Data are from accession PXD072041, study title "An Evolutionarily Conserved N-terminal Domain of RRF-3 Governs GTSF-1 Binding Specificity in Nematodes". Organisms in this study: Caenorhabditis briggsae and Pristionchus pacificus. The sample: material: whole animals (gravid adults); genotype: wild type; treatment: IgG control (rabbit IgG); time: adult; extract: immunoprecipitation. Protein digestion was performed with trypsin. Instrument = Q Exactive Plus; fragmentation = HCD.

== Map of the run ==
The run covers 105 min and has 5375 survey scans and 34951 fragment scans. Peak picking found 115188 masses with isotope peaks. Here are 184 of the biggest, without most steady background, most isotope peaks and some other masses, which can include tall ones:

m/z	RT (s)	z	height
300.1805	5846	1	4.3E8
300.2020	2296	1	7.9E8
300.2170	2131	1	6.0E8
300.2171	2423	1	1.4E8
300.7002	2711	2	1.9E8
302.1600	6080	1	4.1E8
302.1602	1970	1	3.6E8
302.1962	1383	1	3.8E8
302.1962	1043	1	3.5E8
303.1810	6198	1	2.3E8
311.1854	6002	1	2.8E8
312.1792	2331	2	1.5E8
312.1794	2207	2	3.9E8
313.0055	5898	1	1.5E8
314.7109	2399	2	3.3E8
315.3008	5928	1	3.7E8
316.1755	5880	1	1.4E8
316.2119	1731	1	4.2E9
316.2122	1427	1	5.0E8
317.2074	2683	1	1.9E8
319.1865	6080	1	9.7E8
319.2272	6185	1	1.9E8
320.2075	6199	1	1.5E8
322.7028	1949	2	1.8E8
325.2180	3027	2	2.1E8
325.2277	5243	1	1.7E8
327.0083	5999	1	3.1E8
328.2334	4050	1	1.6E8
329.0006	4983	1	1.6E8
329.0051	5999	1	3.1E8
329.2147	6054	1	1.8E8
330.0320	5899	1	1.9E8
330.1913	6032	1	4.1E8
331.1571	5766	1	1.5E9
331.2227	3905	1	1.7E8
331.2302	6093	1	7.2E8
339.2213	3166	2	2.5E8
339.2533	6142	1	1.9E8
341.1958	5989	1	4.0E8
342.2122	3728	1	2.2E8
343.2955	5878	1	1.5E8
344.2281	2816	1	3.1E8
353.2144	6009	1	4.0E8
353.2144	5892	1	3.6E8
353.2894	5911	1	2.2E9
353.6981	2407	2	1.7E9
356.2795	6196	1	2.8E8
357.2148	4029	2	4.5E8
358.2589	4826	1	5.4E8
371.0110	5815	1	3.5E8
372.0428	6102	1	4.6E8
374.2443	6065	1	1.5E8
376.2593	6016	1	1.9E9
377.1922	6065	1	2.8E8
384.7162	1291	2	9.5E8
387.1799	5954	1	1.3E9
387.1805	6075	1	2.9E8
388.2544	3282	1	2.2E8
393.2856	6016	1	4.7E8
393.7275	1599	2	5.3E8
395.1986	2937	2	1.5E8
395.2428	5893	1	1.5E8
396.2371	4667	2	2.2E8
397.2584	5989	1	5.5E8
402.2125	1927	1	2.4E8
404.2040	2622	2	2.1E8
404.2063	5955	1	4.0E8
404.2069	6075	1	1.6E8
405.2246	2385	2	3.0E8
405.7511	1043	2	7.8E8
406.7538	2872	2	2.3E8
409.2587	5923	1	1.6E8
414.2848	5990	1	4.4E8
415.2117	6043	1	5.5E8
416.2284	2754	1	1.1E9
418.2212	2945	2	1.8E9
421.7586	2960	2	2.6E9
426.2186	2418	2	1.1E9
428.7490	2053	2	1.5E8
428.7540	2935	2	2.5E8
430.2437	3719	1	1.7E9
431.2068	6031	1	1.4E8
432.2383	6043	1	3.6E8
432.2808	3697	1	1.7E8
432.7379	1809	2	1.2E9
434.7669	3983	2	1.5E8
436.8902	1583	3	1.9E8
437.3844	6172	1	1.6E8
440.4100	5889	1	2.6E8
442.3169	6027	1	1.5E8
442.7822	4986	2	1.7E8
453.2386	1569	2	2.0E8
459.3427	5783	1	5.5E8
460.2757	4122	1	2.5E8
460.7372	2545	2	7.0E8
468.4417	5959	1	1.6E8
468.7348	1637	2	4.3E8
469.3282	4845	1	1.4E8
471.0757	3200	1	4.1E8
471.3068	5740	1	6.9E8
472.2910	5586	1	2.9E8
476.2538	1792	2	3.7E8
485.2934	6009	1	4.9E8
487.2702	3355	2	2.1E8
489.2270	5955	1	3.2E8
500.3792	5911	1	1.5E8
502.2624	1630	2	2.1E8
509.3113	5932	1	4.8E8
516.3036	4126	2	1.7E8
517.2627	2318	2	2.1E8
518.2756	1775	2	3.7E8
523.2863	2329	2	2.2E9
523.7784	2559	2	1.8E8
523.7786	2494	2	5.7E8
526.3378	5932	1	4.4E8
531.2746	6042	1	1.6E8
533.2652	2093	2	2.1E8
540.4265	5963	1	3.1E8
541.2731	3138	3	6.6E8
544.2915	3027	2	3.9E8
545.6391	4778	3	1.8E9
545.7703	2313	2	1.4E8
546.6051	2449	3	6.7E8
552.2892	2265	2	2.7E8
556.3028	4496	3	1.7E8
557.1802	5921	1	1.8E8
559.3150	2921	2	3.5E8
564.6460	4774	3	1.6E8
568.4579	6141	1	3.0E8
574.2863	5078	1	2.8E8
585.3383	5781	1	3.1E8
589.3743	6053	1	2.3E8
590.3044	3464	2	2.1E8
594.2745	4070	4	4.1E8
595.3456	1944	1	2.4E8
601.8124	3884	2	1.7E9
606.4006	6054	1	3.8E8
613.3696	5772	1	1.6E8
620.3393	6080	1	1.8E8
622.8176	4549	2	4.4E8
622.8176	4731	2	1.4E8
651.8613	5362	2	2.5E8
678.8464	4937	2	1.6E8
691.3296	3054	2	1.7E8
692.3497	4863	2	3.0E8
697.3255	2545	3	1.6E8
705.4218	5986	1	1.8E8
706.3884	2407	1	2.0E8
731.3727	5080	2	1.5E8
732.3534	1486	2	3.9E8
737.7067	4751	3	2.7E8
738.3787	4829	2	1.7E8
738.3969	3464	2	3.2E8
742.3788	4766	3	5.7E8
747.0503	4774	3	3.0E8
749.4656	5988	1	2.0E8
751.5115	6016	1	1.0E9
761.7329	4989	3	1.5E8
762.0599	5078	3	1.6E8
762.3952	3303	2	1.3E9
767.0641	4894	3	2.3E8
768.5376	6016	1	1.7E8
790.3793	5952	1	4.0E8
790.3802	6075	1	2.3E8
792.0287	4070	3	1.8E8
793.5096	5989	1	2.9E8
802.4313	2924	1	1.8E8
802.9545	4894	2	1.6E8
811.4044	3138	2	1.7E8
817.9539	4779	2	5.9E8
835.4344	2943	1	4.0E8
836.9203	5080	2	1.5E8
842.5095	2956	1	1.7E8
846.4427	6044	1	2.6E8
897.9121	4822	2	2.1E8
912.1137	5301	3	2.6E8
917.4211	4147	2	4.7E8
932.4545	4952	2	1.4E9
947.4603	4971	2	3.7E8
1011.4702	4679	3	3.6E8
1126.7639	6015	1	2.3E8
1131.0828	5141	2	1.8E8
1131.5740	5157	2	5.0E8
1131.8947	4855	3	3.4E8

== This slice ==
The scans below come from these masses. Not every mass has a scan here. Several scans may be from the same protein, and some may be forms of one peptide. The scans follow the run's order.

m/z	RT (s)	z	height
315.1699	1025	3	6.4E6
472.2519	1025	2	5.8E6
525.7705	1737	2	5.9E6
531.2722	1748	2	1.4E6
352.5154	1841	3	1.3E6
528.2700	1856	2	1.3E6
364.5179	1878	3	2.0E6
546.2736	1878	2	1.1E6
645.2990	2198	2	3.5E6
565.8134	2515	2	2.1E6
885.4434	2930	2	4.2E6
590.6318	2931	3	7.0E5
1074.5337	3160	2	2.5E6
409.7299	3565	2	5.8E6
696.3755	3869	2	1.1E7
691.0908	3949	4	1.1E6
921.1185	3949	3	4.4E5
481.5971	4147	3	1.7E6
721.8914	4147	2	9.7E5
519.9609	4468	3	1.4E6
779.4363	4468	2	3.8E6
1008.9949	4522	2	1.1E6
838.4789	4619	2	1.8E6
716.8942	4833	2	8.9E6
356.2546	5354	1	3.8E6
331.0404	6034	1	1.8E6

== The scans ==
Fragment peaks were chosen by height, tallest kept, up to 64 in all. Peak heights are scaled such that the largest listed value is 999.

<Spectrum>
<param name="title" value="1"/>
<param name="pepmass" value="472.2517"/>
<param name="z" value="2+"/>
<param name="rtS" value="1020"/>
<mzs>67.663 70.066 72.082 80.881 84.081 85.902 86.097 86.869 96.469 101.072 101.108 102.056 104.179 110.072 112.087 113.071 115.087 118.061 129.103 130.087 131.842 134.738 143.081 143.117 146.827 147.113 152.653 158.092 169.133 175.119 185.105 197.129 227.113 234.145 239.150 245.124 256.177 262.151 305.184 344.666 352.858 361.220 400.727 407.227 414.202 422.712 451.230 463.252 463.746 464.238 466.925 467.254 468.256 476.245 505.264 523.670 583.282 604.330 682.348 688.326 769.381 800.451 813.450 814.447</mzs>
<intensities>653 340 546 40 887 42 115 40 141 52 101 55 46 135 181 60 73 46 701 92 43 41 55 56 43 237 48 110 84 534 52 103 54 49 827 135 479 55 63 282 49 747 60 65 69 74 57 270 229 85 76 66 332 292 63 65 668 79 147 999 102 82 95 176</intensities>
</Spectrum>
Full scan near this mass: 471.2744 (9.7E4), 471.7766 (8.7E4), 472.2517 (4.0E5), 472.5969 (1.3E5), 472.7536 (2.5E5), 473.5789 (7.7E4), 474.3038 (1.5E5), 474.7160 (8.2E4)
Possible identities:
- VRPDDVSR - high, 99%
Peak annotations: P immonium = 70.066; V immonium = 72.082; R-NH3 immonium = 112.087; y(1)-NH3 = 158.092; y(1) = 175.119; b(2)-NH3 = 239.150; y(2)-NH3 = 245.124; b(2) = 256.177; y(2) = 262.151; y(6)++ = 344.666; y(3) = 361.220; y(7)-NH3++ = 414.202; y(7)++ = 422.712; b(4)-NH3 = 451.230; prec-H2O++ = 463.252; b(4) = 468.256; y(4) = 476.245; b(5) = 583.282; b(6) = 682.348; y(6) = 688.326; b(7) = 769.381

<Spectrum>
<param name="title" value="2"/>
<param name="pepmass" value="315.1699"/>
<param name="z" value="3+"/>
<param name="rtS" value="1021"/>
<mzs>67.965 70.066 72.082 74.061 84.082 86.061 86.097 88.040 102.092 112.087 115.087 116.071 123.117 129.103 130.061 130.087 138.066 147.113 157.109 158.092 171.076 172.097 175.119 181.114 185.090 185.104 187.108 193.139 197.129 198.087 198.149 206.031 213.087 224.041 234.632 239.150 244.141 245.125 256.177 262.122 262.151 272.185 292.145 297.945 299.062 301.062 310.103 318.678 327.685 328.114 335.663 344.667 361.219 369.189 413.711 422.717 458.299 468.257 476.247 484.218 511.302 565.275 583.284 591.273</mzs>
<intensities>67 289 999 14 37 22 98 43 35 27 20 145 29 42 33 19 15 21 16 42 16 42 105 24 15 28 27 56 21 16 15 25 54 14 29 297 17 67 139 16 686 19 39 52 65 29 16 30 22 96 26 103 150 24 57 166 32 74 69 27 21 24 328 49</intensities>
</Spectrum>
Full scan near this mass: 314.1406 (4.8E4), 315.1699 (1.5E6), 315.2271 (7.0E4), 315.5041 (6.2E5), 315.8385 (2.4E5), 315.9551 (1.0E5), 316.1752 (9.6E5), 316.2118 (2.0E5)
Same neutral mass as scan 1, in a different charge state and at about the same time. The peaks in common include scan 1's b(4), b(5), y(1), y(2), y(3), y(4), y(6)++ and y(7)++.
Possible identities:
- VRPDDVSR - high, 99%
Peak annotations: P immonium = 70.066; V immonium = 72.082; D immonium = 88.040; R-NH3 immonium = 112.087; y(1)-H2O = 157.109; y(1)-NH3 = 158.092; y(1) = 175.119; y(3)++ = 181.114; internal PD-CO = 185.090; internal VS = 187.108; internal PD = 213.087; b(4)++ = 234.632; b(2)-NH3 = 239.150; y(2)-H2O = 244.141; y(2)-NH3 = 245.125; b(2) = 256.177; y(2) = 262.151; b(5)++ = 292.145; internal PDD = 328.114; y(6)-H2O++ = 335.663; y(6)++ = 344.667; y(3) = 361.219; internal RPD = 369.189; y(7)-H2O++ = 413.711; y(7)++ = 422.717; b(4) = 468.257; y(4) = 476.247; internal RPDD = 484.218; b(5)-H2O = 565.275; b(5) = 583.284; y(5) = 591.273

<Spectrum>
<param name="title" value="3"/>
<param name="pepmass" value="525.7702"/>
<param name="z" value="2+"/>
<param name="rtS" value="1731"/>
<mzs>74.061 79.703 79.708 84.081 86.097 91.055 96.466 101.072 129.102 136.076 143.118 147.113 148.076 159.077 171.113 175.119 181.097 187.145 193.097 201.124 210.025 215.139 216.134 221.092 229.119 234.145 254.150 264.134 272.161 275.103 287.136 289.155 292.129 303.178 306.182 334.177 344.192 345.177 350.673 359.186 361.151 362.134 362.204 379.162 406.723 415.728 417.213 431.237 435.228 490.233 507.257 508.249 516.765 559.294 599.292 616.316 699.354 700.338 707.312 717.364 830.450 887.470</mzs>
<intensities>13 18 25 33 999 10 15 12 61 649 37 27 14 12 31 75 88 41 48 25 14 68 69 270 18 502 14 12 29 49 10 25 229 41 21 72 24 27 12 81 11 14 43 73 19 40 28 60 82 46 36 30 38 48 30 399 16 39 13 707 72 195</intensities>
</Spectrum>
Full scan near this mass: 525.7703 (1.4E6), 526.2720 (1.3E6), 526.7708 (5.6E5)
Possible identities:
- YGITGQQQR - high, 99%
Peak annotations: T immonium = 74.061; L/I immonium = 86.097; Q immonium = 101.072; Y immonium = 136.076; internal GI-CO = 143.118; internal TG = 159.077; internal GI = 171.113; y(1) = 175.119; internal IT-CO = 187.145; a(2) = 193.097; internal IT = 215.139; b(2) = 221.092; internal GIT-H2O = 254.150; internal GIT = 272.161; internal TGQ = 287.136; y(2) = 303.178; a(3) = 306.182; b(3) = 334.177; y(6)-NH3++ = 350.673; y(6)++ = 359.186; y(7)-H2O++ = 406.723; y(7)++ = 415.728; b(4)-H2O = 417.213; y(3) = 431.237; b(4) = 435.228; prec-H2O++ = 516.765; y(4) = 559.294; y(5)-NH3 = 599.292; y(5) = 616.316; y(6)-H2O = 699.354; y(6)-NH3 = 700.338; y(6) = 717.364; y(7) = 830.450; y(8) = 887.470

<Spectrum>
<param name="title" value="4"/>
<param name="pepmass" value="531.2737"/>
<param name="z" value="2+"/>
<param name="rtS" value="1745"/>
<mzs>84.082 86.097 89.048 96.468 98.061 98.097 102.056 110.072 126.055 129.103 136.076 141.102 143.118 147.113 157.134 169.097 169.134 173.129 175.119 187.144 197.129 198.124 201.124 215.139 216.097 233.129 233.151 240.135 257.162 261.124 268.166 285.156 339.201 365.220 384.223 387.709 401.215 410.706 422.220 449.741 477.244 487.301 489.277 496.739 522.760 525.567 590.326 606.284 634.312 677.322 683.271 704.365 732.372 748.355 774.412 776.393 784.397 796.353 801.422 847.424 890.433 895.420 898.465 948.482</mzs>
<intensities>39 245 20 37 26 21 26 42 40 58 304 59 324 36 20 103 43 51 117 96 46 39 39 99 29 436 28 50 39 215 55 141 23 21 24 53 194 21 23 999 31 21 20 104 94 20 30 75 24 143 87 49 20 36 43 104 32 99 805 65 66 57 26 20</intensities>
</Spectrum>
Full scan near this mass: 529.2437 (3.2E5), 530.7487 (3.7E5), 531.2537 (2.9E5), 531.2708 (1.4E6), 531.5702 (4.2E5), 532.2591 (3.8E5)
Possible identities:
- YPPNTNTVR - fairly high, 95%
Peak annotations: Y immonium = 136.076; internal TV-CO = 173.129; y(1) = 175.119; internal TV = 201.124; internal NT = 216.097; a(2) = 233.129; y(2)-NH3 = 257.162; b(2) = 261.124; y(7)++ = 401.215; y(8)++ = 449.741; y(4) = 489.277; prec-NH3++ = 522.760; y(5) = 590.326; y(6) = 704.365; y(7)-NH3 = 784.397; y(7) = 801.422

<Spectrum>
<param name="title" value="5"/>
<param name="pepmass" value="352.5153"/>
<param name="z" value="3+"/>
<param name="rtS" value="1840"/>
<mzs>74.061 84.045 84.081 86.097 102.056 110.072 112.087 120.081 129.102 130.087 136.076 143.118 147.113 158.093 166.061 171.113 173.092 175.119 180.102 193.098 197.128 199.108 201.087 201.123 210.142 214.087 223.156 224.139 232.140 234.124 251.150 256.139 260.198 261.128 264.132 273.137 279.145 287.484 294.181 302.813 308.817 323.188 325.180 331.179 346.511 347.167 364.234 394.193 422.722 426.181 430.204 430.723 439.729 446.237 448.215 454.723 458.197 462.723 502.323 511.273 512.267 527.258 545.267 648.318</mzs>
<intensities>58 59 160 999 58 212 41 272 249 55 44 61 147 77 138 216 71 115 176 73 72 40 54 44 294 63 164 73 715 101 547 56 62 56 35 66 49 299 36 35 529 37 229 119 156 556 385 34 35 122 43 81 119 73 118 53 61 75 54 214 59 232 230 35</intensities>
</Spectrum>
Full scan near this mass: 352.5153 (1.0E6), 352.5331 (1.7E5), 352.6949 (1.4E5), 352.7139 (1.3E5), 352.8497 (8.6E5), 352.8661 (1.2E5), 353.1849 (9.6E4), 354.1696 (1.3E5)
Possible identities:
- LHIM[Oxidation]PTDGR - high, 99%
Peak annotations: T immonium = 74.061; L/I immonium = 86.097; H immonium = 110.072; R-NH3 immonium = 112.087; y(1)-NH3 = 158.093; internal PT-CO = 171.113; y(1) = 175.119; internal PT = 199.108; a(2) = 223.156; y(2) = 232.140; b(2) = 251.150; b(4)++ = 256.139; internal IM[Oxidation] = 261.128; y(5)-H2O++ = 264.132; y(5)++ = 273.137; prec-H2O+++ = 346.511; y(3) = 347.167; b(3) = 364.234; y(7)-H2O++ = 394.193; y(4)-H2O = 430.204; y(4) = 448.215; y(8)-H2O++ = 462.723; b(4) = 511.273; y(5)-H2O = 527.258; y(5) = 545.267

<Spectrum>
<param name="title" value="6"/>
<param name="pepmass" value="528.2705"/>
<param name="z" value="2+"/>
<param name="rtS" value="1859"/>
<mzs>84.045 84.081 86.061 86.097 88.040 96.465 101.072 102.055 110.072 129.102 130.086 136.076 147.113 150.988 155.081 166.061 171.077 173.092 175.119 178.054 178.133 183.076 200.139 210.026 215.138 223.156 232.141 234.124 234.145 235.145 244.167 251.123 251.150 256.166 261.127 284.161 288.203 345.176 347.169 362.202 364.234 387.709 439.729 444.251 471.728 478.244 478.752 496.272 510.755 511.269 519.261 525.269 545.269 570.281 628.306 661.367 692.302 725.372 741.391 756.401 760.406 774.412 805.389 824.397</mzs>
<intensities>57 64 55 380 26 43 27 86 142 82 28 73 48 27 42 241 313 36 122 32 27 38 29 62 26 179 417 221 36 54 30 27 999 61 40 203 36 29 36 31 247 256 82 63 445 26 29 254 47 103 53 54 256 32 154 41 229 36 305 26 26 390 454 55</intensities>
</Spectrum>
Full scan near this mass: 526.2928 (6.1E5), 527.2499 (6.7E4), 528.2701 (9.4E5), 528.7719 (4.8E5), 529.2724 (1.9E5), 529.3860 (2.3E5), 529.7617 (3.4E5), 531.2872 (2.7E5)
The same neutral mass as scan 5, in a different charge state and at about the same time. Recurring here: that scan's b(2), b(3), b(4), y(1), y(2), y(3) and y(5).
Possible identities:
- LHIM[Oxidation]PTDGR - high, 99%
Peak annotations: L/I immonium = 86.097; D immonium = 88.040; H immonium = 110.072; y(1) = 175.119; a(2) = 223.156; y(2) = 232.141; b(2) = 251.150; internal IM[Oxidation] = 261.127; y(3) = 347.169; b(3) = 364.234; y(8)-CH4SO++ = 439.729; y(8)++ = 471.728; prec-CH4SO++ = 496.272; b(4) = 511.269; prec-H2O++ = 519.261; y(5) = 545.269; y(6)-CH4SO = 628.306; y(6) = 692.302; y(7)-CH4SO = 741.391; y(7) = 805.389; b(7) = 824.397

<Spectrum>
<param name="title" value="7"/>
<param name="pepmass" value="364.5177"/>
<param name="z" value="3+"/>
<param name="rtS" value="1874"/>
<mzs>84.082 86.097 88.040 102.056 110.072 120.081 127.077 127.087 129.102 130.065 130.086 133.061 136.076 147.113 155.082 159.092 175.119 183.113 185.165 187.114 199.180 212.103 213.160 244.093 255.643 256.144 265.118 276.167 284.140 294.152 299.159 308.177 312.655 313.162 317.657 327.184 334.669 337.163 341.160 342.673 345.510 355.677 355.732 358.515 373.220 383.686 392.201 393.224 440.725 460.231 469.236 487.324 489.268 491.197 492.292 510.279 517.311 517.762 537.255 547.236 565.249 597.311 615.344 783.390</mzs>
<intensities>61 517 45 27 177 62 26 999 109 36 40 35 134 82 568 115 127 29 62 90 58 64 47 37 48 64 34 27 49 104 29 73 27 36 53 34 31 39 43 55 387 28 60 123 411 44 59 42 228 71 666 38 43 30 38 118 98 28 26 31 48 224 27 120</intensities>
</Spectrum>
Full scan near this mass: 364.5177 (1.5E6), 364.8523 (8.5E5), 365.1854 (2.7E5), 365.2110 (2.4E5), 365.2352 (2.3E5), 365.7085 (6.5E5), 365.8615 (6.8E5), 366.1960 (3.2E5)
Possible identities:
- GPGPWSHPTR - high, 99%
Peak annotations: H immonium = 110.072; a(2) = 127.087; b(2) = 155.082; W immonium = 159.092; y(1) = 175.119; y(3)++ = 187.114; b(3) = 212.103; y(4)++ = 255.643; internal PW-CO = 256.144; y(2) = 276.167; internal PW = 284.140; y(7)+++ = 294.152; y(5)++ = 299.159; y(8)+++ = 313.162; internal GPW = 341.160; y(9)+++ = 345.510; prec-H2O+++ = 358.515; y(3) = 373.220; y(6)-NH3++ = 383.686; y(6)++ = 392.201; y(7)++ = 440.725; y(8)-H2O++ = 460.231; y(8)++ = 469.236; y(4) = 510.279; y(9)++ = 517.762; y(5) = 597.311; y(6) = 783.390

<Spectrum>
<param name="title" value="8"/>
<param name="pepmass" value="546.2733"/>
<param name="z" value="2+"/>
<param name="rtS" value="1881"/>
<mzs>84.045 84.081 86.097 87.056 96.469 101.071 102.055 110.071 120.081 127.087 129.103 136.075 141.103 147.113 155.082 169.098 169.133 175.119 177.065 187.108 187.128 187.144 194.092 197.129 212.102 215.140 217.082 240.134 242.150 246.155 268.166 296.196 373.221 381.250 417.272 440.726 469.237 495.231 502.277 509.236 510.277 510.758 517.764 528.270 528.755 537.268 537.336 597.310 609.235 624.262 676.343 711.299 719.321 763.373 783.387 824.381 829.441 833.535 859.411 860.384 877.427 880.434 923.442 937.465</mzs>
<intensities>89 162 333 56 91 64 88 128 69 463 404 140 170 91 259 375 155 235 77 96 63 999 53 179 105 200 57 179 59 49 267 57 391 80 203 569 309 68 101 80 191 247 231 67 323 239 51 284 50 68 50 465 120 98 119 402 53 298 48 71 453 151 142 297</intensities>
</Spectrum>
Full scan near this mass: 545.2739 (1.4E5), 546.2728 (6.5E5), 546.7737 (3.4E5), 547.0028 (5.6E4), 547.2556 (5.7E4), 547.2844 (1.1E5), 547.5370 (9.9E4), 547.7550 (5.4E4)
Same neutral mass as scan 7, at another charge and at about the same time. Shared peaks include that scan's y(1), y(3), y(4), y(5), y(6), y(7)++, y(8)++ and y(9)++.
Possible identities:
- GPGPWSHPTR - high, 99%
Peak annotations: H immonium = 110.071; a(2) = 127.087; b(2) = 155.082; y(1) = 175.119; b(3)-H2O = 194.092; b(3) = 212.102; y(3) = 373.221; y(7)++ = 440.726; y(8)++ = 469.237; b(5) = 495.231; y(4) = 510.277; y(9)++ = 517.764; prec-H2O++ = 537.268; y(5) = 597.310; b(7) = 719.321; y(6) = 783.387; y(7) = 880.434; y(8) = 937.465

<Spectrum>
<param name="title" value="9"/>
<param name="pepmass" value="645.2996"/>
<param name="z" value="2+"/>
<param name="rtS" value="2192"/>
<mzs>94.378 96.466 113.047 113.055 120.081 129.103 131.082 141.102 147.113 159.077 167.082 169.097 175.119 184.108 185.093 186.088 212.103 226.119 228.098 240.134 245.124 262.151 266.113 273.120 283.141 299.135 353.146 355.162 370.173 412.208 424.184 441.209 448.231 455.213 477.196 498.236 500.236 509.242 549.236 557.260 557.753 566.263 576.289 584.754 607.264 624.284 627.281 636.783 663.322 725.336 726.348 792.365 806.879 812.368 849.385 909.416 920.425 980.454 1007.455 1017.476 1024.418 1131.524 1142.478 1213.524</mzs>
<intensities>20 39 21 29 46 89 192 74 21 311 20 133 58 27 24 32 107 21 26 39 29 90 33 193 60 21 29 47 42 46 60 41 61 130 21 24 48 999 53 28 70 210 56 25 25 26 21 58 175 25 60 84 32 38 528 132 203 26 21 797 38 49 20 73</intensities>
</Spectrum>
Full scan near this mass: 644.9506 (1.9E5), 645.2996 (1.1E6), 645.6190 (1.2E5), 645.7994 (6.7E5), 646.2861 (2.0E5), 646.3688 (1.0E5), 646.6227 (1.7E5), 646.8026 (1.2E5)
Possible identities:
- SANPAGESQWSR - high, 99%
Peak annotations: a(2) = 131.082; internal PA-CO = 141.102; b(2) = 159.077; internal PA = 169.097; y(1) = 175.119; internal NP-CO = 184.108; internal AN = 186.088; internal NP = 212.103; internal PAG = 226.119; a(3) = 245.124; y(2) = 262.151; b(3) = 273.120; internal ANP = 283.141; b(4)-NH3 = 353.146; internal PAGE = 355.162; b(4) = 370.173; b(5)-NH3 = 424.184; b(5) = 441.209; y(3) = 448.231; b(6) = 498.236; y(9)-H2O++ = 500.236; y(9)++ = 509.242; y(10)-H2O++ = 557.260; y(10)-NH3++ = 557.753; y(10)++ = 566.263; y(4) = 576.289; prec-NH3++ = 636.783; y(5) = 663.322; y(6) = 792.365; y(7) = 849.385; y(8) = 920.425; y(9) = 1017.476; y(10) = 1131.524

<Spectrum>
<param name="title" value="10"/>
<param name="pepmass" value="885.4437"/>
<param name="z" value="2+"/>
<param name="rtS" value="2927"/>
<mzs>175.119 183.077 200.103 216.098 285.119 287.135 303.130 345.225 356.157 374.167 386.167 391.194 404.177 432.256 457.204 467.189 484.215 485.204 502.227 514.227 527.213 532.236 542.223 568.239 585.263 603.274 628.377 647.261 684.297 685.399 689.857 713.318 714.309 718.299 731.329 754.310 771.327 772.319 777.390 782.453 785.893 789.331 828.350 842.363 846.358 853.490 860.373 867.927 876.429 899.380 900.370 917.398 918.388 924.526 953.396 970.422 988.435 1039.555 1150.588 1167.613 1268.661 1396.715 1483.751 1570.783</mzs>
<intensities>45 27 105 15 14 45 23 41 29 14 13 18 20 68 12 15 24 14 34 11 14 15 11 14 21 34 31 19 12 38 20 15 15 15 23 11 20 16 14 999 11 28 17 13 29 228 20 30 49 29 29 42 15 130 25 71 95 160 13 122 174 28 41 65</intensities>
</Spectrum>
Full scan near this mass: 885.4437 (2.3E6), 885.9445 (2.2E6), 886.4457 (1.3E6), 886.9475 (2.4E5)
Possible identities:
- AQSSQTQDAAPGPVSGLR - high, 99%
Peak annotations: y(1) = 175.119; b(2)-NH3 = 183.077; b(2) = 200.103; internal QS = 216.098; internal QSS-H2O = 285.119; b(3) = 287.135; internal QSS = 303.130; y(3) = 345.225; b(4)-H2O = 356.157; b(4) = 374.167; internal QDAA = 386.167; internal SSQT = 404.177; y(4) = 432.256; b(5)-H2O = 484.215; b(5)-NH3 = 485.204; b(5) = 502.227; b(6)-H2O = 585.263; b(6) = 603.274; y(6) = 628.377; y(7) = 685.399; y(14)-H2O++ = 689.857; b(7)-H2O = 713.318; b(7)-NH3 = 714.309; b(7) = 731.329; y(8) = 782.453; y(16)++ = 785.893; b(8)-H2O = 828.350; b(8) = 846.358; y(9) = 853.490; b(9)-H2O = 899.380; b(9)-NH3 = 900.370; b(9) = 917.398; y(10) = 924.526; b(10)-H2O = 970.422; b(10) = 988.435; y(11) = 1039.555; y(12)-NH3 = 1150.588; y(12) = 1167.613; y(13) = 1268.661; y(14) = 1396.715; y(15) = 1483.751; y(16) = 1570.783

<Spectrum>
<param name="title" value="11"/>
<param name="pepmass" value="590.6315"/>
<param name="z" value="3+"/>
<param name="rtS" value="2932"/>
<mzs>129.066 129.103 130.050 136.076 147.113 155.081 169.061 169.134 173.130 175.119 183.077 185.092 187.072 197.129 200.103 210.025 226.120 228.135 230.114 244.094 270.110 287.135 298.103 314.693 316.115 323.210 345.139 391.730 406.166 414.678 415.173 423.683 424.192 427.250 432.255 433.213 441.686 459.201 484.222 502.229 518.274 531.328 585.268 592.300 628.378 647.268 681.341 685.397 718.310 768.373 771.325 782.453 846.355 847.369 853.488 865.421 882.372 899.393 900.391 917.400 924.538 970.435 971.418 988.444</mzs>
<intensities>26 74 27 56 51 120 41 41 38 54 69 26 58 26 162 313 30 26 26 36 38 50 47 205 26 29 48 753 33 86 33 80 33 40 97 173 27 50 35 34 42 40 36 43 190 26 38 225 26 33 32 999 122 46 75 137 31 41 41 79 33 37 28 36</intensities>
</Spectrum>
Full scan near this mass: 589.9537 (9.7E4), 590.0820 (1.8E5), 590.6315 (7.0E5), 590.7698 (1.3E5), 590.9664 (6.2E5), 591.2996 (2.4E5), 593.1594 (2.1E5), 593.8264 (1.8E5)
The same neutral mass as scan 10, at another charge and at about the same time. Recurring here: scan 10's b(10), y(1), y(4), y(6), y(7), y(8), y(9) and y(10).
Possible identities:
- AQSSQTQDAAPGPVSGLR - high, 99%
Peak annotations: internal PG = 155.081; internal PV-CO = 169.134; y(1) = 175.119; b(2)-NH3 = 183.077; internal DA = 187.072; internal PV = 197.129; b(2) = 200.103; internal APG = 226.120; internal QT = 230.114; internal QD = 244.094; b(3)-NH3 = 270.110; b(3) = 287.135; y(6)++ = 314.693; internal TQD = 345.139; y(8)++ = 391.730; y(9)++ = 427.250; y(4) = 432.255; b(5)-H2O = 484.222; b(5) = 502.229; y(5) = 531.328; b(6)-H2O = 585.268; y(6) = 628.378; y(7) = 685.397; y(8) = 782.453; b(8) = 846.355; y(9) = 853.488; b(9)-H2O = 899.393; b(9)-H2O isotope = 900.391; b(9) = 917.400; y(10) = 924.538; b(10)-H2O = 970.435; b(10)-NH3 = 971.418; b(10) = 988.444

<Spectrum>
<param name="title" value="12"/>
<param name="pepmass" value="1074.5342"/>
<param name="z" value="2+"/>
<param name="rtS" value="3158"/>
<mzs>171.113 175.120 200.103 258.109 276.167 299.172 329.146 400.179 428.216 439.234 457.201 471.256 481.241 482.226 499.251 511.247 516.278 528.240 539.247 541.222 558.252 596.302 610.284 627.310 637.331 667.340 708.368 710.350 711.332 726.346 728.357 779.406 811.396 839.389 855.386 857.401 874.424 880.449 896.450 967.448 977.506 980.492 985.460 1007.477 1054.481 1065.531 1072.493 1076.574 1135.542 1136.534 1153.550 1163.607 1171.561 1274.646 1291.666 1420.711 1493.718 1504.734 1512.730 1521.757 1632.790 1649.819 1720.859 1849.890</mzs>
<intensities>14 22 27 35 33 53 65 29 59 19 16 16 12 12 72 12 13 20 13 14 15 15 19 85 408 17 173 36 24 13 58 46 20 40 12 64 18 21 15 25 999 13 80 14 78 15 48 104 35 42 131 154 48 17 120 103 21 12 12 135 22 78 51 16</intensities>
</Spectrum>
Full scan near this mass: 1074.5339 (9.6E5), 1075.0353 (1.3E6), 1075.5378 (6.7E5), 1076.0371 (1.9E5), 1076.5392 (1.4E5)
Possible identities:
- VAQEAQTEQSVPTAAPTYTR - high, 99%
Peak annotations: b(2) = 171.113; y(1) = 175.120; internal AQ = 200.103; internal QE = 258.109; y(2) = 276.167; b(3) = 299.172; internal AQE = 329.146; b(4) = 428.216; y(3) = 439.234; a(5) = 471.256; b(5)-H2O = 481.241; b(5)-NH3 = 482.226; b(5) = 499.251; b(6)-NH3 = 610.284; b(6) = 627.310; y(5) = 637.331; y(6) = 708.368; b(7)-H2O = 710.350; b(7)-NH3 = 711.332; b(7) = 728.357; y(7) = 779.406; b(8)-H2O = 839.389; b(8) = 857.401; y(8) = 880.449; b(9)-H2O = 967.448; y(9) = 977.506; b(9) = 985.460; b(10)-H2O = 1054.481; prec-H2O++ = 1065.531; b(10) = 1072.493; y(10) = 1076.574; b(11)-H2O = 1153.550; y(11) = 1163.607; b(11) = 1171.561; y(12)-NH3 = 1274.646; y(12) = 1291.666; y(13) = 1420.711; b(15)-H2O = 1493.718; y(14)-NH3 = 1504.734; y(14) = 1521.757; y(15)-NH3 = 1632.790; y(15) = 1649.819; y(16) = 1720.859; y(17) = 1849.890

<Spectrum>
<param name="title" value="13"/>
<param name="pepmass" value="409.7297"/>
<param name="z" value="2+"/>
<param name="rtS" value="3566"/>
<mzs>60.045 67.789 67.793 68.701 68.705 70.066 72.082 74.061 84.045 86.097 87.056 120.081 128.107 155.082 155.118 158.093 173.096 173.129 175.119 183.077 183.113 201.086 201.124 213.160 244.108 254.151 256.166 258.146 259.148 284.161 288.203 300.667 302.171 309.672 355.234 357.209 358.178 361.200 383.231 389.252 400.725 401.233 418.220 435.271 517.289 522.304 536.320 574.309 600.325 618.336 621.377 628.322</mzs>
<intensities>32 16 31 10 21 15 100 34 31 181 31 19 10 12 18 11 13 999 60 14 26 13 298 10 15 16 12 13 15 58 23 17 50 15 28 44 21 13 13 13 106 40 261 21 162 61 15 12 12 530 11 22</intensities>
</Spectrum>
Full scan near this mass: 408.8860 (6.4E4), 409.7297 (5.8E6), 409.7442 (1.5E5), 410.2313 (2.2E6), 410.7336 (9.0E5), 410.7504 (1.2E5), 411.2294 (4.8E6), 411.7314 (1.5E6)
Possible identities:
- SLTVGWR - high, 98%
Peak annotations: a(1) = 60.045; V immonium = 72.082; T immonium = 74.061; L/I immonium = 86.097; y(1)-NH3 = 158.093; a(2) = 173.129; y(1) = 175.119; b(2)-H2O = 183.113; b(2) = 201.124; internal GW = 244.108; internal TVG = 258.146; y(4)++ = 259.148; b(3)-H2O = 284.161; y(5)-H2O++ = 300.667; b(3) = 302.171; y(5)++ = 309.672; y(6)-H2O++ = 357.209; y(2) = 361.200; b(4)-H2O = 383.231; prec-H2O++ = 400.725; y(3) = 418.220; y(4) = 517.289; y(5)-H2O = 600.325; y(5) = 618.336

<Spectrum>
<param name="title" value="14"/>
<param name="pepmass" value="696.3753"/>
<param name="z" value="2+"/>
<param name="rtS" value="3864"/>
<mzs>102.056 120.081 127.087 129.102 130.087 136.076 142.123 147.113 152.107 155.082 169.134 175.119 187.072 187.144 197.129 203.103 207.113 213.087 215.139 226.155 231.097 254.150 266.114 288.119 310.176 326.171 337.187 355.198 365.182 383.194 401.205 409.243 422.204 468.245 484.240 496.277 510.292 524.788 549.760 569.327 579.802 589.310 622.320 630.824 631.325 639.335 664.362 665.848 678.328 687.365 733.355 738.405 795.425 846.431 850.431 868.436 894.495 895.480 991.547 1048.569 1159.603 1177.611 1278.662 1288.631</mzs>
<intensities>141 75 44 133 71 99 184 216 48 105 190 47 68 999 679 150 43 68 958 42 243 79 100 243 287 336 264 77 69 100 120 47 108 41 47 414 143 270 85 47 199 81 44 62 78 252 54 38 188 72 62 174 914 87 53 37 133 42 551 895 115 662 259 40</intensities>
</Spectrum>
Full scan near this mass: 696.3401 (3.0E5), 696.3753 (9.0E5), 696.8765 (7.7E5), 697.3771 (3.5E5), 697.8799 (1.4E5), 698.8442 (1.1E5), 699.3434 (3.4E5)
Possible identities:
- ITEGPVGVETVYK - high, 99%
Peak annotations: E immonium = 102.056; internal GP-CO = 127.087; y(1)-H2O = 129.102; y(1)-NH3 = 130.087; Y immonium = 136.076; y(1) = 147.113; internal GP = 155.082; internal EG = 187.072; a(2) = 187.144; b(2)-H2O = 197.129; internal TE-CO = 203.103; internal TE-H2O = 213.087; b(2) = 215.139; internal TE = 231.097; internal GPV = 254.150; internal TEG = 288.119; y(2) = 310.176; b(3)-H2O = 326.171; b(4)-H2O = 383.194; b(4) = 401.205; y(3) = 409.243; y(9)++ = 496.277; y(4) = 510.292; y(10)++ = 524.788; y(11)++ = 589.310; y(12)-H2O++ = 630.824; y(12)-NH3++ = 631.325; y(5) = 639.335; prec-H2O++ = 687.365; y(6) = 738.405; y(7) = 795.425; y(8) = 894.495; y(9) = 991.547; y(10) = 1048.569; y(11)-H2O = 1159.603; y(11) = 1177.611; y(12) = 1278.662

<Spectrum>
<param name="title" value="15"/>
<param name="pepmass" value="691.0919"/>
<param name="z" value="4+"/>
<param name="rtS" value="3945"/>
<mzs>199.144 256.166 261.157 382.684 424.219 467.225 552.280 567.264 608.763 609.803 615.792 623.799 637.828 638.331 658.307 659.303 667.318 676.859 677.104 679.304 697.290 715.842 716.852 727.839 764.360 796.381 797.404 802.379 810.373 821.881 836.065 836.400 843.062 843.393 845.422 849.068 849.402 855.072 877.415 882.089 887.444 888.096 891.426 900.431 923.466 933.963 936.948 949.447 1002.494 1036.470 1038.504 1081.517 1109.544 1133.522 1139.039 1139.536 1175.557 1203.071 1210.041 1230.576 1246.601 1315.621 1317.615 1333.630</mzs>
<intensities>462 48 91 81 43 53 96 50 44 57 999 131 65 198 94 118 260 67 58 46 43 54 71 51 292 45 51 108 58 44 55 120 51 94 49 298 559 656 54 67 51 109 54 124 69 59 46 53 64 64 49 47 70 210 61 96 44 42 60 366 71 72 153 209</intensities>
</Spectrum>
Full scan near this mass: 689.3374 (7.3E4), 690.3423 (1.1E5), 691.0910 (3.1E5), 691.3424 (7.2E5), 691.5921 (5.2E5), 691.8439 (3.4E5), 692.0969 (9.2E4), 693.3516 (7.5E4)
Possible identities:
- VVGTGADSAHLLWHSPPSGQPDQYNK - high, 99%
Peak annotations: b(2) = 199.144; b(3) = 256.166; y(2) = 261.157; y(6)++ = 382.684; y(3) = 424.219; internal PPSGQ = 467.225; y(4) = 552.280; y(10)++ = 567.264; y(11)++ = 615.792; y(12)++ = 659.303; y(13)++ = 727.839; y(6) = 764.360; y(22)+++ = 802.379; y(23)+++ = 836.065; y(23)+++ isotope = 836.400; y(24)+++ = 855.072; y(15)++ = 877.415; y(25)+++ = 888.096; y(16)++ = 933.963; y(8) = 949.447; y(17)++ = 1002.494; y(9) = 1036.470; y(19)++ = 1081.517; y(10) = 1133.522; y(20)++ = 1139.039; y(20)++ isotope = 1139.536; y(22)++ = 1203.071; y(11) = 1230.576; y(12) = 1317.615

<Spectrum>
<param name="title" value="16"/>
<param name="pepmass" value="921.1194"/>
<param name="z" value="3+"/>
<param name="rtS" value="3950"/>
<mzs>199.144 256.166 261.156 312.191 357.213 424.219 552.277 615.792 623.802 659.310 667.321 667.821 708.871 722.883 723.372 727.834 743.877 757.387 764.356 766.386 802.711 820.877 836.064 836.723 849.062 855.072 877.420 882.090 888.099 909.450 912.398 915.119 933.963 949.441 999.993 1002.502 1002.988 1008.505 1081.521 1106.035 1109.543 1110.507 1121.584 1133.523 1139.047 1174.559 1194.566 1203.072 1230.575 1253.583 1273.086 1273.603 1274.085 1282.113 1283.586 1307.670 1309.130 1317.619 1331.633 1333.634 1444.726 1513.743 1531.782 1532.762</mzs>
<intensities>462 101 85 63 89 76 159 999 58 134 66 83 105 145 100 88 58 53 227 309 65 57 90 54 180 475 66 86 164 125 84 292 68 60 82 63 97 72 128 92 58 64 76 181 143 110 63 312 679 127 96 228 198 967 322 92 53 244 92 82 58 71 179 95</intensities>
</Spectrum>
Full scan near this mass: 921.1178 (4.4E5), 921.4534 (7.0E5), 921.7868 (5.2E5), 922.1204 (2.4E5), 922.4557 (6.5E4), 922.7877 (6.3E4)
The same neutral mass as scan 15, in a different charge state and at about the same time. The peaks in common include that scan's y(16)++, y(17)++, y(19)++, y(20)++, y(22)++, y(23)+++, y(24)+++ and y(25)+++.
Possible identities:
- VVGTGADSAHLLWHSPPSGQPDQYNK - high, 99%
Peak annotations: b(2) = 199.144; b(3) = 256.166; y(2) = 261.156; b(4) = 357.213; y(3) = 424.219; y(4) = 552.277; y(11)++ = 615.792; y(12)++ = 659.310; b(14)++ = 722.883; y(13)++ = 727.834; b(15)-H2O++ = 757.387; y(6) = 764.356; b(15)++ = 766.386; y(14)++ = 820.877; y(23)+++ = 836.064; y(24)+++ = 855.072; y(15)++ = 877.420; y(25)+++ = 888.099; prec-H2O+++ = 915.119; y(16)++ = 933.963; y(8) = 949.441; y(17)++ = 1002.502; b(11) = 1008.505; y(19)++ = 1081.521; b(12) = 1121.584; y(10) = 1133.523; y(20)++ = 1139.047; y(21)++ = 1174.559; y(22)-NH3++ = 1194.566; y(22)++ = 1203.072; y(11) = 1230.575; y(23)++ = 1253.583; y(24)-H2O++ = 1273.086; y(24)-NH3++ = 1273.603; y(24)++ = 1282.113; b(13) = 1307.670; y(12) = 1317.619; y(25)++ = 1331.633; b(14) = 1444.726; b(15)-H2O = 1513.743; b(15) = 1531.782

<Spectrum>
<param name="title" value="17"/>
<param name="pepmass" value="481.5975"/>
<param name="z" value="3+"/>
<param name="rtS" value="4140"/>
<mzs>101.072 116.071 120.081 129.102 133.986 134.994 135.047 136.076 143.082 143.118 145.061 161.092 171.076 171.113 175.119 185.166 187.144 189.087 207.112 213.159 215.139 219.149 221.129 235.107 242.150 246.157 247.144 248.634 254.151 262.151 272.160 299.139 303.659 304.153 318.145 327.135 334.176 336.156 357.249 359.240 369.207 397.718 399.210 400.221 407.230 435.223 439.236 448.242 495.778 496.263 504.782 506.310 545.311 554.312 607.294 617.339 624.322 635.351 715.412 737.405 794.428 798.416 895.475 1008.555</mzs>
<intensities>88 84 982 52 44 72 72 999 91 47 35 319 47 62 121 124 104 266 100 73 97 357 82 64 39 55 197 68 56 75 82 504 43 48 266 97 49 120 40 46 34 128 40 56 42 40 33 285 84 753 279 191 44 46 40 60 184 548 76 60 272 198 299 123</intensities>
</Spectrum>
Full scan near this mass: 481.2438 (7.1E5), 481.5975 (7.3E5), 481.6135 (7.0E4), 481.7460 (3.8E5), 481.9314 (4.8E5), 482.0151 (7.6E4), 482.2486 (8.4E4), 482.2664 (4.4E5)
Possible identities:
- TSFVLTGLQPHSR - high, 99%
Peak annotations: Q immonium = 101.072; F immonium = 120.081; internal GL-CO = 143.118; a(2) = 161.092; b(2)-H2O = 171.076; internal GL = 171.113; y(1) = 175.119; internal VL-CO = 185.166; internal LT-CO = 187.144; b(2) = 189.087; internal SF-CO = 207.112; internal VL = 213.159; internal LT = 215.139; internal FV-CO = 219.149; internal SF = 235.107; internal LQ = 242.150; internal FV = 247.144; y(4)++ = 248.634; internal LTG-H2O = 254.151; y(2) = 262.151; internal LTG = 272.160; y(5)-H2O++ = 303.659; y(5)-NH3++ = 304.153; b(3)-H2O = 318.145; internal SFV = 334.176; b(3) = 336.156; y(6)++ = 369.207; y(7)++ = 397.718; y(3) = 399.210; internal TGLQ = 400.221; a(4) = 407.230; b(4) = 435.223; y(8)-H2O++ = 439.236; y(8)++ = 448.242; y(9)-H2O++ = 495.778; y(4) = 496.263; y(9)++ = 504.782; y(10)-H2O++ = 545.311; y(10)++ = 554.312; y(5)-NH3 = 607.294; y(5) = 624.322; y(6) = 737.405; y(7) = 794.428; y(8) = 895.475; y(9) = 1008.555
Looks chimeric with: YYEFLAR, 2+, precursor 481.24. Ions: y(2) = 246.157; b(2) = 327.135; y(3) = 359.240; y(4) = 506.310; y(5) = 635.351; y(6) = 798.416

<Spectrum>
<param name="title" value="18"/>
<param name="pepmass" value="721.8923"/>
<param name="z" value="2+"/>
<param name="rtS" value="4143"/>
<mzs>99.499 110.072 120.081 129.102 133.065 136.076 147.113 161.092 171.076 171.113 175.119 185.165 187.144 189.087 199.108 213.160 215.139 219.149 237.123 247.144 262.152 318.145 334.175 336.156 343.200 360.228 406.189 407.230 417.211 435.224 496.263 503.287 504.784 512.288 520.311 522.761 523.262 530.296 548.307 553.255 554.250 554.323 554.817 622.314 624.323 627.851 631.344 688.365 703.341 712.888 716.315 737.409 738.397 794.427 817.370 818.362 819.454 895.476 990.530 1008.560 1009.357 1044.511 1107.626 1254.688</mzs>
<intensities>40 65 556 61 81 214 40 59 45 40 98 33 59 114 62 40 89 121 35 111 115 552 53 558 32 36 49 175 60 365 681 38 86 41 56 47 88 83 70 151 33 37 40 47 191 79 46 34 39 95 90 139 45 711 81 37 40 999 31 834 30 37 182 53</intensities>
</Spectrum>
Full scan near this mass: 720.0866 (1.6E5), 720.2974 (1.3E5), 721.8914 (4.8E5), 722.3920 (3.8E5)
The same neutral mass as scan 17, in a different charge state and at about the same time. Shared peaks include scan 17's y(2), y(4), y(5), y(6), y(7), y(8), y(9) and y(9)++.
Possible identities:
- TSFVLTGLQPHSR - high, 99%
Peak annotations: H immonium = 110.072; F immonium = 120.081; a(2) = 161.092; b(2)-H2O = 171.076; internal GL = 171.113; y(1) = 175.119; internal VL-CO = 185.165; internal LT-CO = 187.144; b(2) = 189.087; internal VL = 213.160; internal LT = 215.139; internal FV-CO = 219.149; internal FV = 247.144; y(2) = 262.152; b(3)-H2O = 318.145; internal SFV = 334.175; b(3) = 336.156; internal FVL = 360.228; a(4) = 407.230; b(4)-H2O = 417.211; b(4) = 435.224; y(4) = 496.263; y(9)++ = 504.784; a(5) = 520.311; b(5)-H2O = 530.296; b(5) = 548.307; y(5) = 624.323; y(11)++ = 627.851; b(6)-H2O = 631.344; b(7)-H2O = 688.365; prec-H2O++ = 712.888; y(6) = 737.409; y(7) = 794.427; b(8) = 819.454; y(8) = 895.476; y(9) = 1008.560; y(10) = 1107.626; y(11) = 1254.688

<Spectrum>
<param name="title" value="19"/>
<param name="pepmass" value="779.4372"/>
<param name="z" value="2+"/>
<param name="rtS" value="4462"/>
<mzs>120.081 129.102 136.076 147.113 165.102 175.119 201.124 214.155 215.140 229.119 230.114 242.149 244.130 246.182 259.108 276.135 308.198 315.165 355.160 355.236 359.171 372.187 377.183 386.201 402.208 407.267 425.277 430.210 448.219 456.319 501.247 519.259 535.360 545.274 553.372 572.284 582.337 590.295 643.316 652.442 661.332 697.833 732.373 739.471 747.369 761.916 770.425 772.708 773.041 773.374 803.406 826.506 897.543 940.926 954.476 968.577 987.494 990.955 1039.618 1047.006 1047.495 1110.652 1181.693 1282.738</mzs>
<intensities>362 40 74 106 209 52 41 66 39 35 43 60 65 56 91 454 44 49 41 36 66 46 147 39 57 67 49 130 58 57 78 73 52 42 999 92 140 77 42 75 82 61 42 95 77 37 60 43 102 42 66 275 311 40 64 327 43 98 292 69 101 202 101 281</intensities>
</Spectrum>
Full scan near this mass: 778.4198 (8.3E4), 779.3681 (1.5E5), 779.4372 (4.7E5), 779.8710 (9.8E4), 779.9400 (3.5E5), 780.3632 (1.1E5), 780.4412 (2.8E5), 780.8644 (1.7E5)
Possible identities:
- FQTAAAAASSVPPLVK - high, 99%
Peak annotations: F immonium = 120.081; y(1)-H2O = 129.102; y(1) = 147.113; internal QT = 230.114; internal TAA = 244.130; y(2) = 246.182; b(2)-NH3 = 259.108; b(2) = 276.135; internal PPL = 308.198; internal TAAA = 315.165; b(3)-H2O = 359.171; internal QTAA = 372.187; b(3) = 377.183; internal VPPL = 407.267; b(4)-H2O = 430.210; b(4) = 448.219; y(4) = 456.319; b(5)-H2O = 501.247; b(5) = 519.259; y(5) = 553.372; b(6)-H2O = 572.284; b(6) = 590.295; b(7)-H2O = 643.316; y(6) = 652.442; b(7) = 661.332; b(8) = 732.373; y(7) = 739.471; prec-H2O++ = 770.425; y(8) = 826.506; y(9) = 897.543; y(10) = 968.577; b(11)-H2O = 987.494; y(11) = 1039.618; y(12) = 1110.652; y(13) = 1181.693; y(14) = 1282.738

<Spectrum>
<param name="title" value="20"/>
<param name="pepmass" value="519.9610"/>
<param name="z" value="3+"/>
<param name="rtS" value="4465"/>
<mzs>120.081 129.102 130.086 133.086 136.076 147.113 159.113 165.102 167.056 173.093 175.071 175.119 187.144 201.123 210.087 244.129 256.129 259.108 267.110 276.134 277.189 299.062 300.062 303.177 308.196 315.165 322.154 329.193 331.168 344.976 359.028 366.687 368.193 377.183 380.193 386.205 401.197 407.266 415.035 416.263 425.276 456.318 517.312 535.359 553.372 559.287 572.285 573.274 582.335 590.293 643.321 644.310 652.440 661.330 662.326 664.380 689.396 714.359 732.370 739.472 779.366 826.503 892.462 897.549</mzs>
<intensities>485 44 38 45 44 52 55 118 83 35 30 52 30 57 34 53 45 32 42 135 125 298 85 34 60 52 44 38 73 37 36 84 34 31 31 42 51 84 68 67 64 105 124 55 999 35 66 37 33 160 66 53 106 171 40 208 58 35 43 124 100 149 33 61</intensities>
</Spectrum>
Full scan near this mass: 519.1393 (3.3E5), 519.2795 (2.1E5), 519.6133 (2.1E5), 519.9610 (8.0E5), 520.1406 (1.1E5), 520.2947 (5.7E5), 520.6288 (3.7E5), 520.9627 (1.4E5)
The same neutral mass as scan 19, in a different charge state and at about the same time. Recurring here: scan 19's b(8), y(1), y(4), y(5), y(6), y(7), y(8) and y(9).
Possible identities:
- FQTAAAAASSVPPLVK - high, 99%
Peak annotations: F immonium = 120.081; y(1)-H2O = 129.102; y(1)-NH3 = 130.086; y(1) = 147.113; internal TA = 173.093; internal SS = 175.071; internal TAA = 244.129; b(2)-NH3 = 259.108; b(2) = 276.134; y(5)++ = 277.189; internal PPL = 308.196; internal TAAA = 315.165; b(3) = 377.183; internal VPPL = 407.266; y(4) = 456.318; y(5) = 553.372; b(6)-H2O = 572.285; b(6) = 590.293; b(7)-H2O = 643.321; b(7)-NH3 = 644.310; y(6) = 652.440; b(7) = 661.330; b(8)-H2O = 714.359; b(8) = 732.370; y(7) = 739.472; y(8) = 826.503; y(9) = 897.549

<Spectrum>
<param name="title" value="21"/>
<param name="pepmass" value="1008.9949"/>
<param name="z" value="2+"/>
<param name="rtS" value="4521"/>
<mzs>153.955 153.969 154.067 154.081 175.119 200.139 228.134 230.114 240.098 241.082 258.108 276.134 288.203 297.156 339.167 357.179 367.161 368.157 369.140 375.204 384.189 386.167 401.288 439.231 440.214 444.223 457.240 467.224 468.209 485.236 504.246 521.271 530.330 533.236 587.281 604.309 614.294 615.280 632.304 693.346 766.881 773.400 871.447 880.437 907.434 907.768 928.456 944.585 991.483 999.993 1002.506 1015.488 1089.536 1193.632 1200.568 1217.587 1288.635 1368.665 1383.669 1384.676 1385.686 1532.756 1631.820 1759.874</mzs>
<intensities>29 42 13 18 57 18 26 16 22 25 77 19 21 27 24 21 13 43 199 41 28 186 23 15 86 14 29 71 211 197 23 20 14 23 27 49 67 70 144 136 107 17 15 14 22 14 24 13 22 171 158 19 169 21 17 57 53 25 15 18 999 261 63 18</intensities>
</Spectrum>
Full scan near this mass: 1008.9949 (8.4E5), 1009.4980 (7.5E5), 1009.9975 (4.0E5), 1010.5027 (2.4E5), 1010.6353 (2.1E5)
Possible identities:
- QEQVFPAQSPC[Carbamidomethyl]SQELIR - high, 99%
Peak annotations: y(1) = 175.119; internal QV-CO = 200.139; internal QV = 228.134; a(2) = 230.114; b(2)-H2O = 240.098; b(2)-NH3 = 241.082; b(2) = 258.108; y(2) = 288.203; internal PAQ = 297.156; internal EQV-H2O = 339.167; internal EQV = 357.179; b(3)-H2O = 368.157; b(3)-NH3 = 369.140; internal QVF = 375.204; internal PAQS = 384.189; b(3) = 386.167; y(3) = 401.288; internal FPAQ = 444.223; a(4) = 457.240; b(4)-H2O = 467.224; b(4)-NH3 = 468.209; b(4) = 485.236; internal EQVF = 504.246; y(4) = 530.330; a(5) = 604.309; b(5)-H2O = 614.294; b(5)-NH3 = 615.280; b(5) = 632.304; y(12)++ = 693.346; y(13)++ = 766.881; y(15)-H2O++ = 871.447; y(15)++ = 880.437; b(8) = 928.456; prec-H2O++ = 999.993; y(8) = 1002.506; b(9) = 1015.488; y(9) = 1089.536; y(10)-NH3 = 1200.568; y(10) = 1217.587; y(11) = 1288.635; y(12)-NH3 = 1368.665; y(12) = 1385.686; y(13) = 1532.756; y(14) = 1631.820; y(15) = 1759.874

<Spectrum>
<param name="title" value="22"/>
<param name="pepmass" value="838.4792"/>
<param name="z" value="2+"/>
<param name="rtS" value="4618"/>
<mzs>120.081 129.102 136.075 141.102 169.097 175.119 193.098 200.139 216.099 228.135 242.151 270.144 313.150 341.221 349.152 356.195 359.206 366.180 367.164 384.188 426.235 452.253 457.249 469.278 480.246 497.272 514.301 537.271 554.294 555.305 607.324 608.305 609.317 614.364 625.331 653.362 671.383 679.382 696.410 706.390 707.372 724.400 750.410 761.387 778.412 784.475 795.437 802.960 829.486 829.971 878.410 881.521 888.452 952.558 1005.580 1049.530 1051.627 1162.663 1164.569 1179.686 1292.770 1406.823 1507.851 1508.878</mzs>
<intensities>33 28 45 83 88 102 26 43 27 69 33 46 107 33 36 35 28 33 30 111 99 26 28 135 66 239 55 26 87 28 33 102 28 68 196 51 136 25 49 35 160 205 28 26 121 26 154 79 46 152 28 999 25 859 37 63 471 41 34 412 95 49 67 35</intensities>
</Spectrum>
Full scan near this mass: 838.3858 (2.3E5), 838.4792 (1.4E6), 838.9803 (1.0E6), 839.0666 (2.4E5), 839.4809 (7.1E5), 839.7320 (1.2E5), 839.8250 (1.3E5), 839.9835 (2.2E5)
Possible identities:
- APTNLQVAPLGPTQIR - high, 99%
Peak annotations: a(2) = 141.102; b(2) = 169.097; y(1) = 175.119; internal NL-CO = 200.139; internal TN = 216.099; internal NL = 228.135; a(3) = 242.151; b(3) = 270.144; internal PTN = 313.150; internal LQV = 341.221; a(4) = 356.195; b(4)-H2O = 366.180; b(4)-NH3 = 367.164; b(4) = 384.188; internal PTNL = 426.235; a(5) = 469.278; b(5)-NH3 = 480.246; b(5) = 497.272; internal PTNLQ = 554.294; b(6)-H2O = 607.324; b(6)-NH3 = 608.305; y(5) = 614.364; b(6) = 625.331; internal PTNLQV = 653.362; y(6) = 671.383; b(7)-H2O = 706.390; b(7)-NH3 = 707.372; b(7) = 724.400; b(8)-NH3 = 778.412; y(7) = 784.475; b(8) = 795.437; y(15)++ = 802.960; prec-NH3++ = 829.971; y(8) = 881.521; y(9) = 952.558; b(10) = 1005.580; y(10) = 1051.627; y(11)-NH3 = 1162.663; y(11) = 1179.686; y(12) = 1292.770; y(13) = 1406.823; y(14) = 1507.851

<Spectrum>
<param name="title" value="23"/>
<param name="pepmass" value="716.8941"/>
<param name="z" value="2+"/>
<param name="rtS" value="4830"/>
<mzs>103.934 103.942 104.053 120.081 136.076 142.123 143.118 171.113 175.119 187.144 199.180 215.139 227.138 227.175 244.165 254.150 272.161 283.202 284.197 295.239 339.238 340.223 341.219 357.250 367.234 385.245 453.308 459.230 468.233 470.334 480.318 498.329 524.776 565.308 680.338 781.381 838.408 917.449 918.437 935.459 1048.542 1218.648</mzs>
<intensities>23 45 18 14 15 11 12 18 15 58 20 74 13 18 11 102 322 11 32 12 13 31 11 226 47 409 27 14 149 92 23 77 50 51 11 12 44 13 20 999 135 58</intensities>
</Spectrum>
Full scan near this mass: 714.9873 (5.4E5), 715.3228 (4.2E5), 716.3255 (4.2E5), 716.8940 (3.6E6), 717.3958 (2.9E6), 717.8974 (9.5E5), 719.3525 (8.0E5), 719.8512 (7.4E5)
Possible identities:
- ITGLLPGTDYNLR - high, 99%
Peak annotations: Y immonium = 136.076; internal GL-CO = 143.118; internal GL = 171.113; y(1) = 175.119; a(2) = 187.144; internal LL-CO = 199.180; b(2) = 215.139; internal LL = 227.175; a(3) = 244.165; b(3)-H2O = 254.150; b(3) = 272.161; internal GLL = 284.197; a(4) = 357.250; b(4)-H2O = 367.234; b(4) = 385.245; y(8)-H2O++ = 459.230; y(8)++ = 468.233; a(5) = 470.334; b(5)-H2O = 480.318; b(5) = 498.329; y(9)++ = 524.776; y(4) = 565.308; y(5) = 680.338; y(6) = 781.381; y(7) = 838.408; y(8)-H2O = 917.449; y(8)-NH3 = 918.437; y(8) = 935.459; y(9) = 1048.542; y(11) = 1218.648

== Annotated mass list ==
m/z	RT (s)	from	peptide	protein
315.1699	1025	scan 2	VRPDDVSR	Fibronectin type-III domain-containing protein (A0A8R1UDF7)
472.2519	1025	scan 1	VRPDDVSR	Fibronectin type-III domain-containing protein (A0A8R1UDF7)
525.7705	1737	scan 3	YGITGQQQR	Fibronectin type-III domain-containing protein (A0A8R1UDF7)
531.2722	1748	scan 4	YPPNTNTVR	Fibronectin type-III domain-containing protein (A0A8R1UDF7)
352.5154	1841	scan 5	LHIM[Oxidation]PTDGR	Fibronectin type-III domain-containing protein (A0A8R1UDF7)
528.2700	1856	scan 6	LHIM[Oxidation]PTDGR	Fibronectin type-III domain-containing protein (A0A8R1UDF7)
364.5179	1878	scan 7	GPGPWSHPTR	Fibronectin type-III domain-containing protein (A0A8R1UDF7)
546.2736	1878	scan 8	GPGPWSHPTR	Fibronectin type-III domain-containing protein (A0A8R1UDF7)
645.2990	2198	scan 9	SANPAGESQWSR	Fibronectin type-III domain-containing protein (A0A8R1UDF7)
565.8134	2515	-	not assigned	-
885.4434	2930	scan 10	AQSSQTQDAAPGPVSGLR	Fibronectin type-III domain-containing protein (A0A8R1UDF7)
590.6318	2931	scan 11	AQSSQTQDAAPGPVSGLR	Fibronectin type-III domain-containing protein (A0A8R1UDF7)
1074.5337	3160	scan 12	VAQEAQTEQSVPTAAPTYTR	Fibronectin type-III domain-containing protein (A0A8R1UDF7)
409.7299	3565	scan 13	SLTVGWR	Fibronectin type-III domain-containing protein (A0A8R1UDF7)
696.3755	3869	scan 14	ITEGPVGVETVYK	Fibronectin type-III domain-containing protein (A0A8R1UDF7)
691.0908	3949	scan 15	VVGTGADSAHLLWHSPPSGQPDQYNK	Fibronectin type-III domain-containing protein (A0A8R1UDF7)
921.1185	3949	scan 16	VVGTGADSAHLLWHSPPSGQPDQYNK	Fibronectin type-III domain-containing protein (A0A8R1UDF7)
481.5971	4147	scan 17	TSFVLTGLQPHSR	Fibronectin type-III domain-containing protein (A0A8R1UDF7)
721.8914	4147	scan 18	TSFVLTGLQPHSR	Fibronectin type-III domain-containing protein (A0A8R1UDF7)
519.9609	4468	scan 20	FQTAAAAASSVPPLVK	Fibronectin type-III domain-containing protein (A0A8R1UDF7)
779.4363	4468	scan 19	FQTAAAAASSVPPLVK	Fibronectin type-III domain-containing protein (A0A8R1UDF7)
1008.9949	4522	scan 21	QEQVFPAQSPC[Carbamidomethyl]SQELIR	Fibronectin type-III domain-containing protein (A0A8R1UDF7)
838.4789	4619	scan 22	APTNLQVAPLGPTQIR	Fibronectin type-III domain-containing protein (A0A8R1UDF7)
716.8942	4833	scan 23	ITGLLPGTDYNLR	Fibronectin type-III domain-containing protein (A0A8R1UDF7)
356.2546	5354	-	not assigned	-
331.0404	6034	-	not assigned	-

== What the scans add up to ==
- Scans 1, 2, 3, 4, 5, 6, 7, 8, 9, 10, 11, 12, 13, 14, 15, 16, 17, 18, 19, 20, 21, 22 and 23: 16 peptides of Fibronectin type-III domain-containing protein (WBGene00107389, A0A8R1UDF7, Pristionchus pacificus). These scans cover residues 1072-1087, 1143-1172, 1225-1237, 1253-1272, 1311-1319, 1326-1338, 1346-1397, 1402-1427, 1478-1490, 1497-1511 and 1517-1525 of its 4352 residues.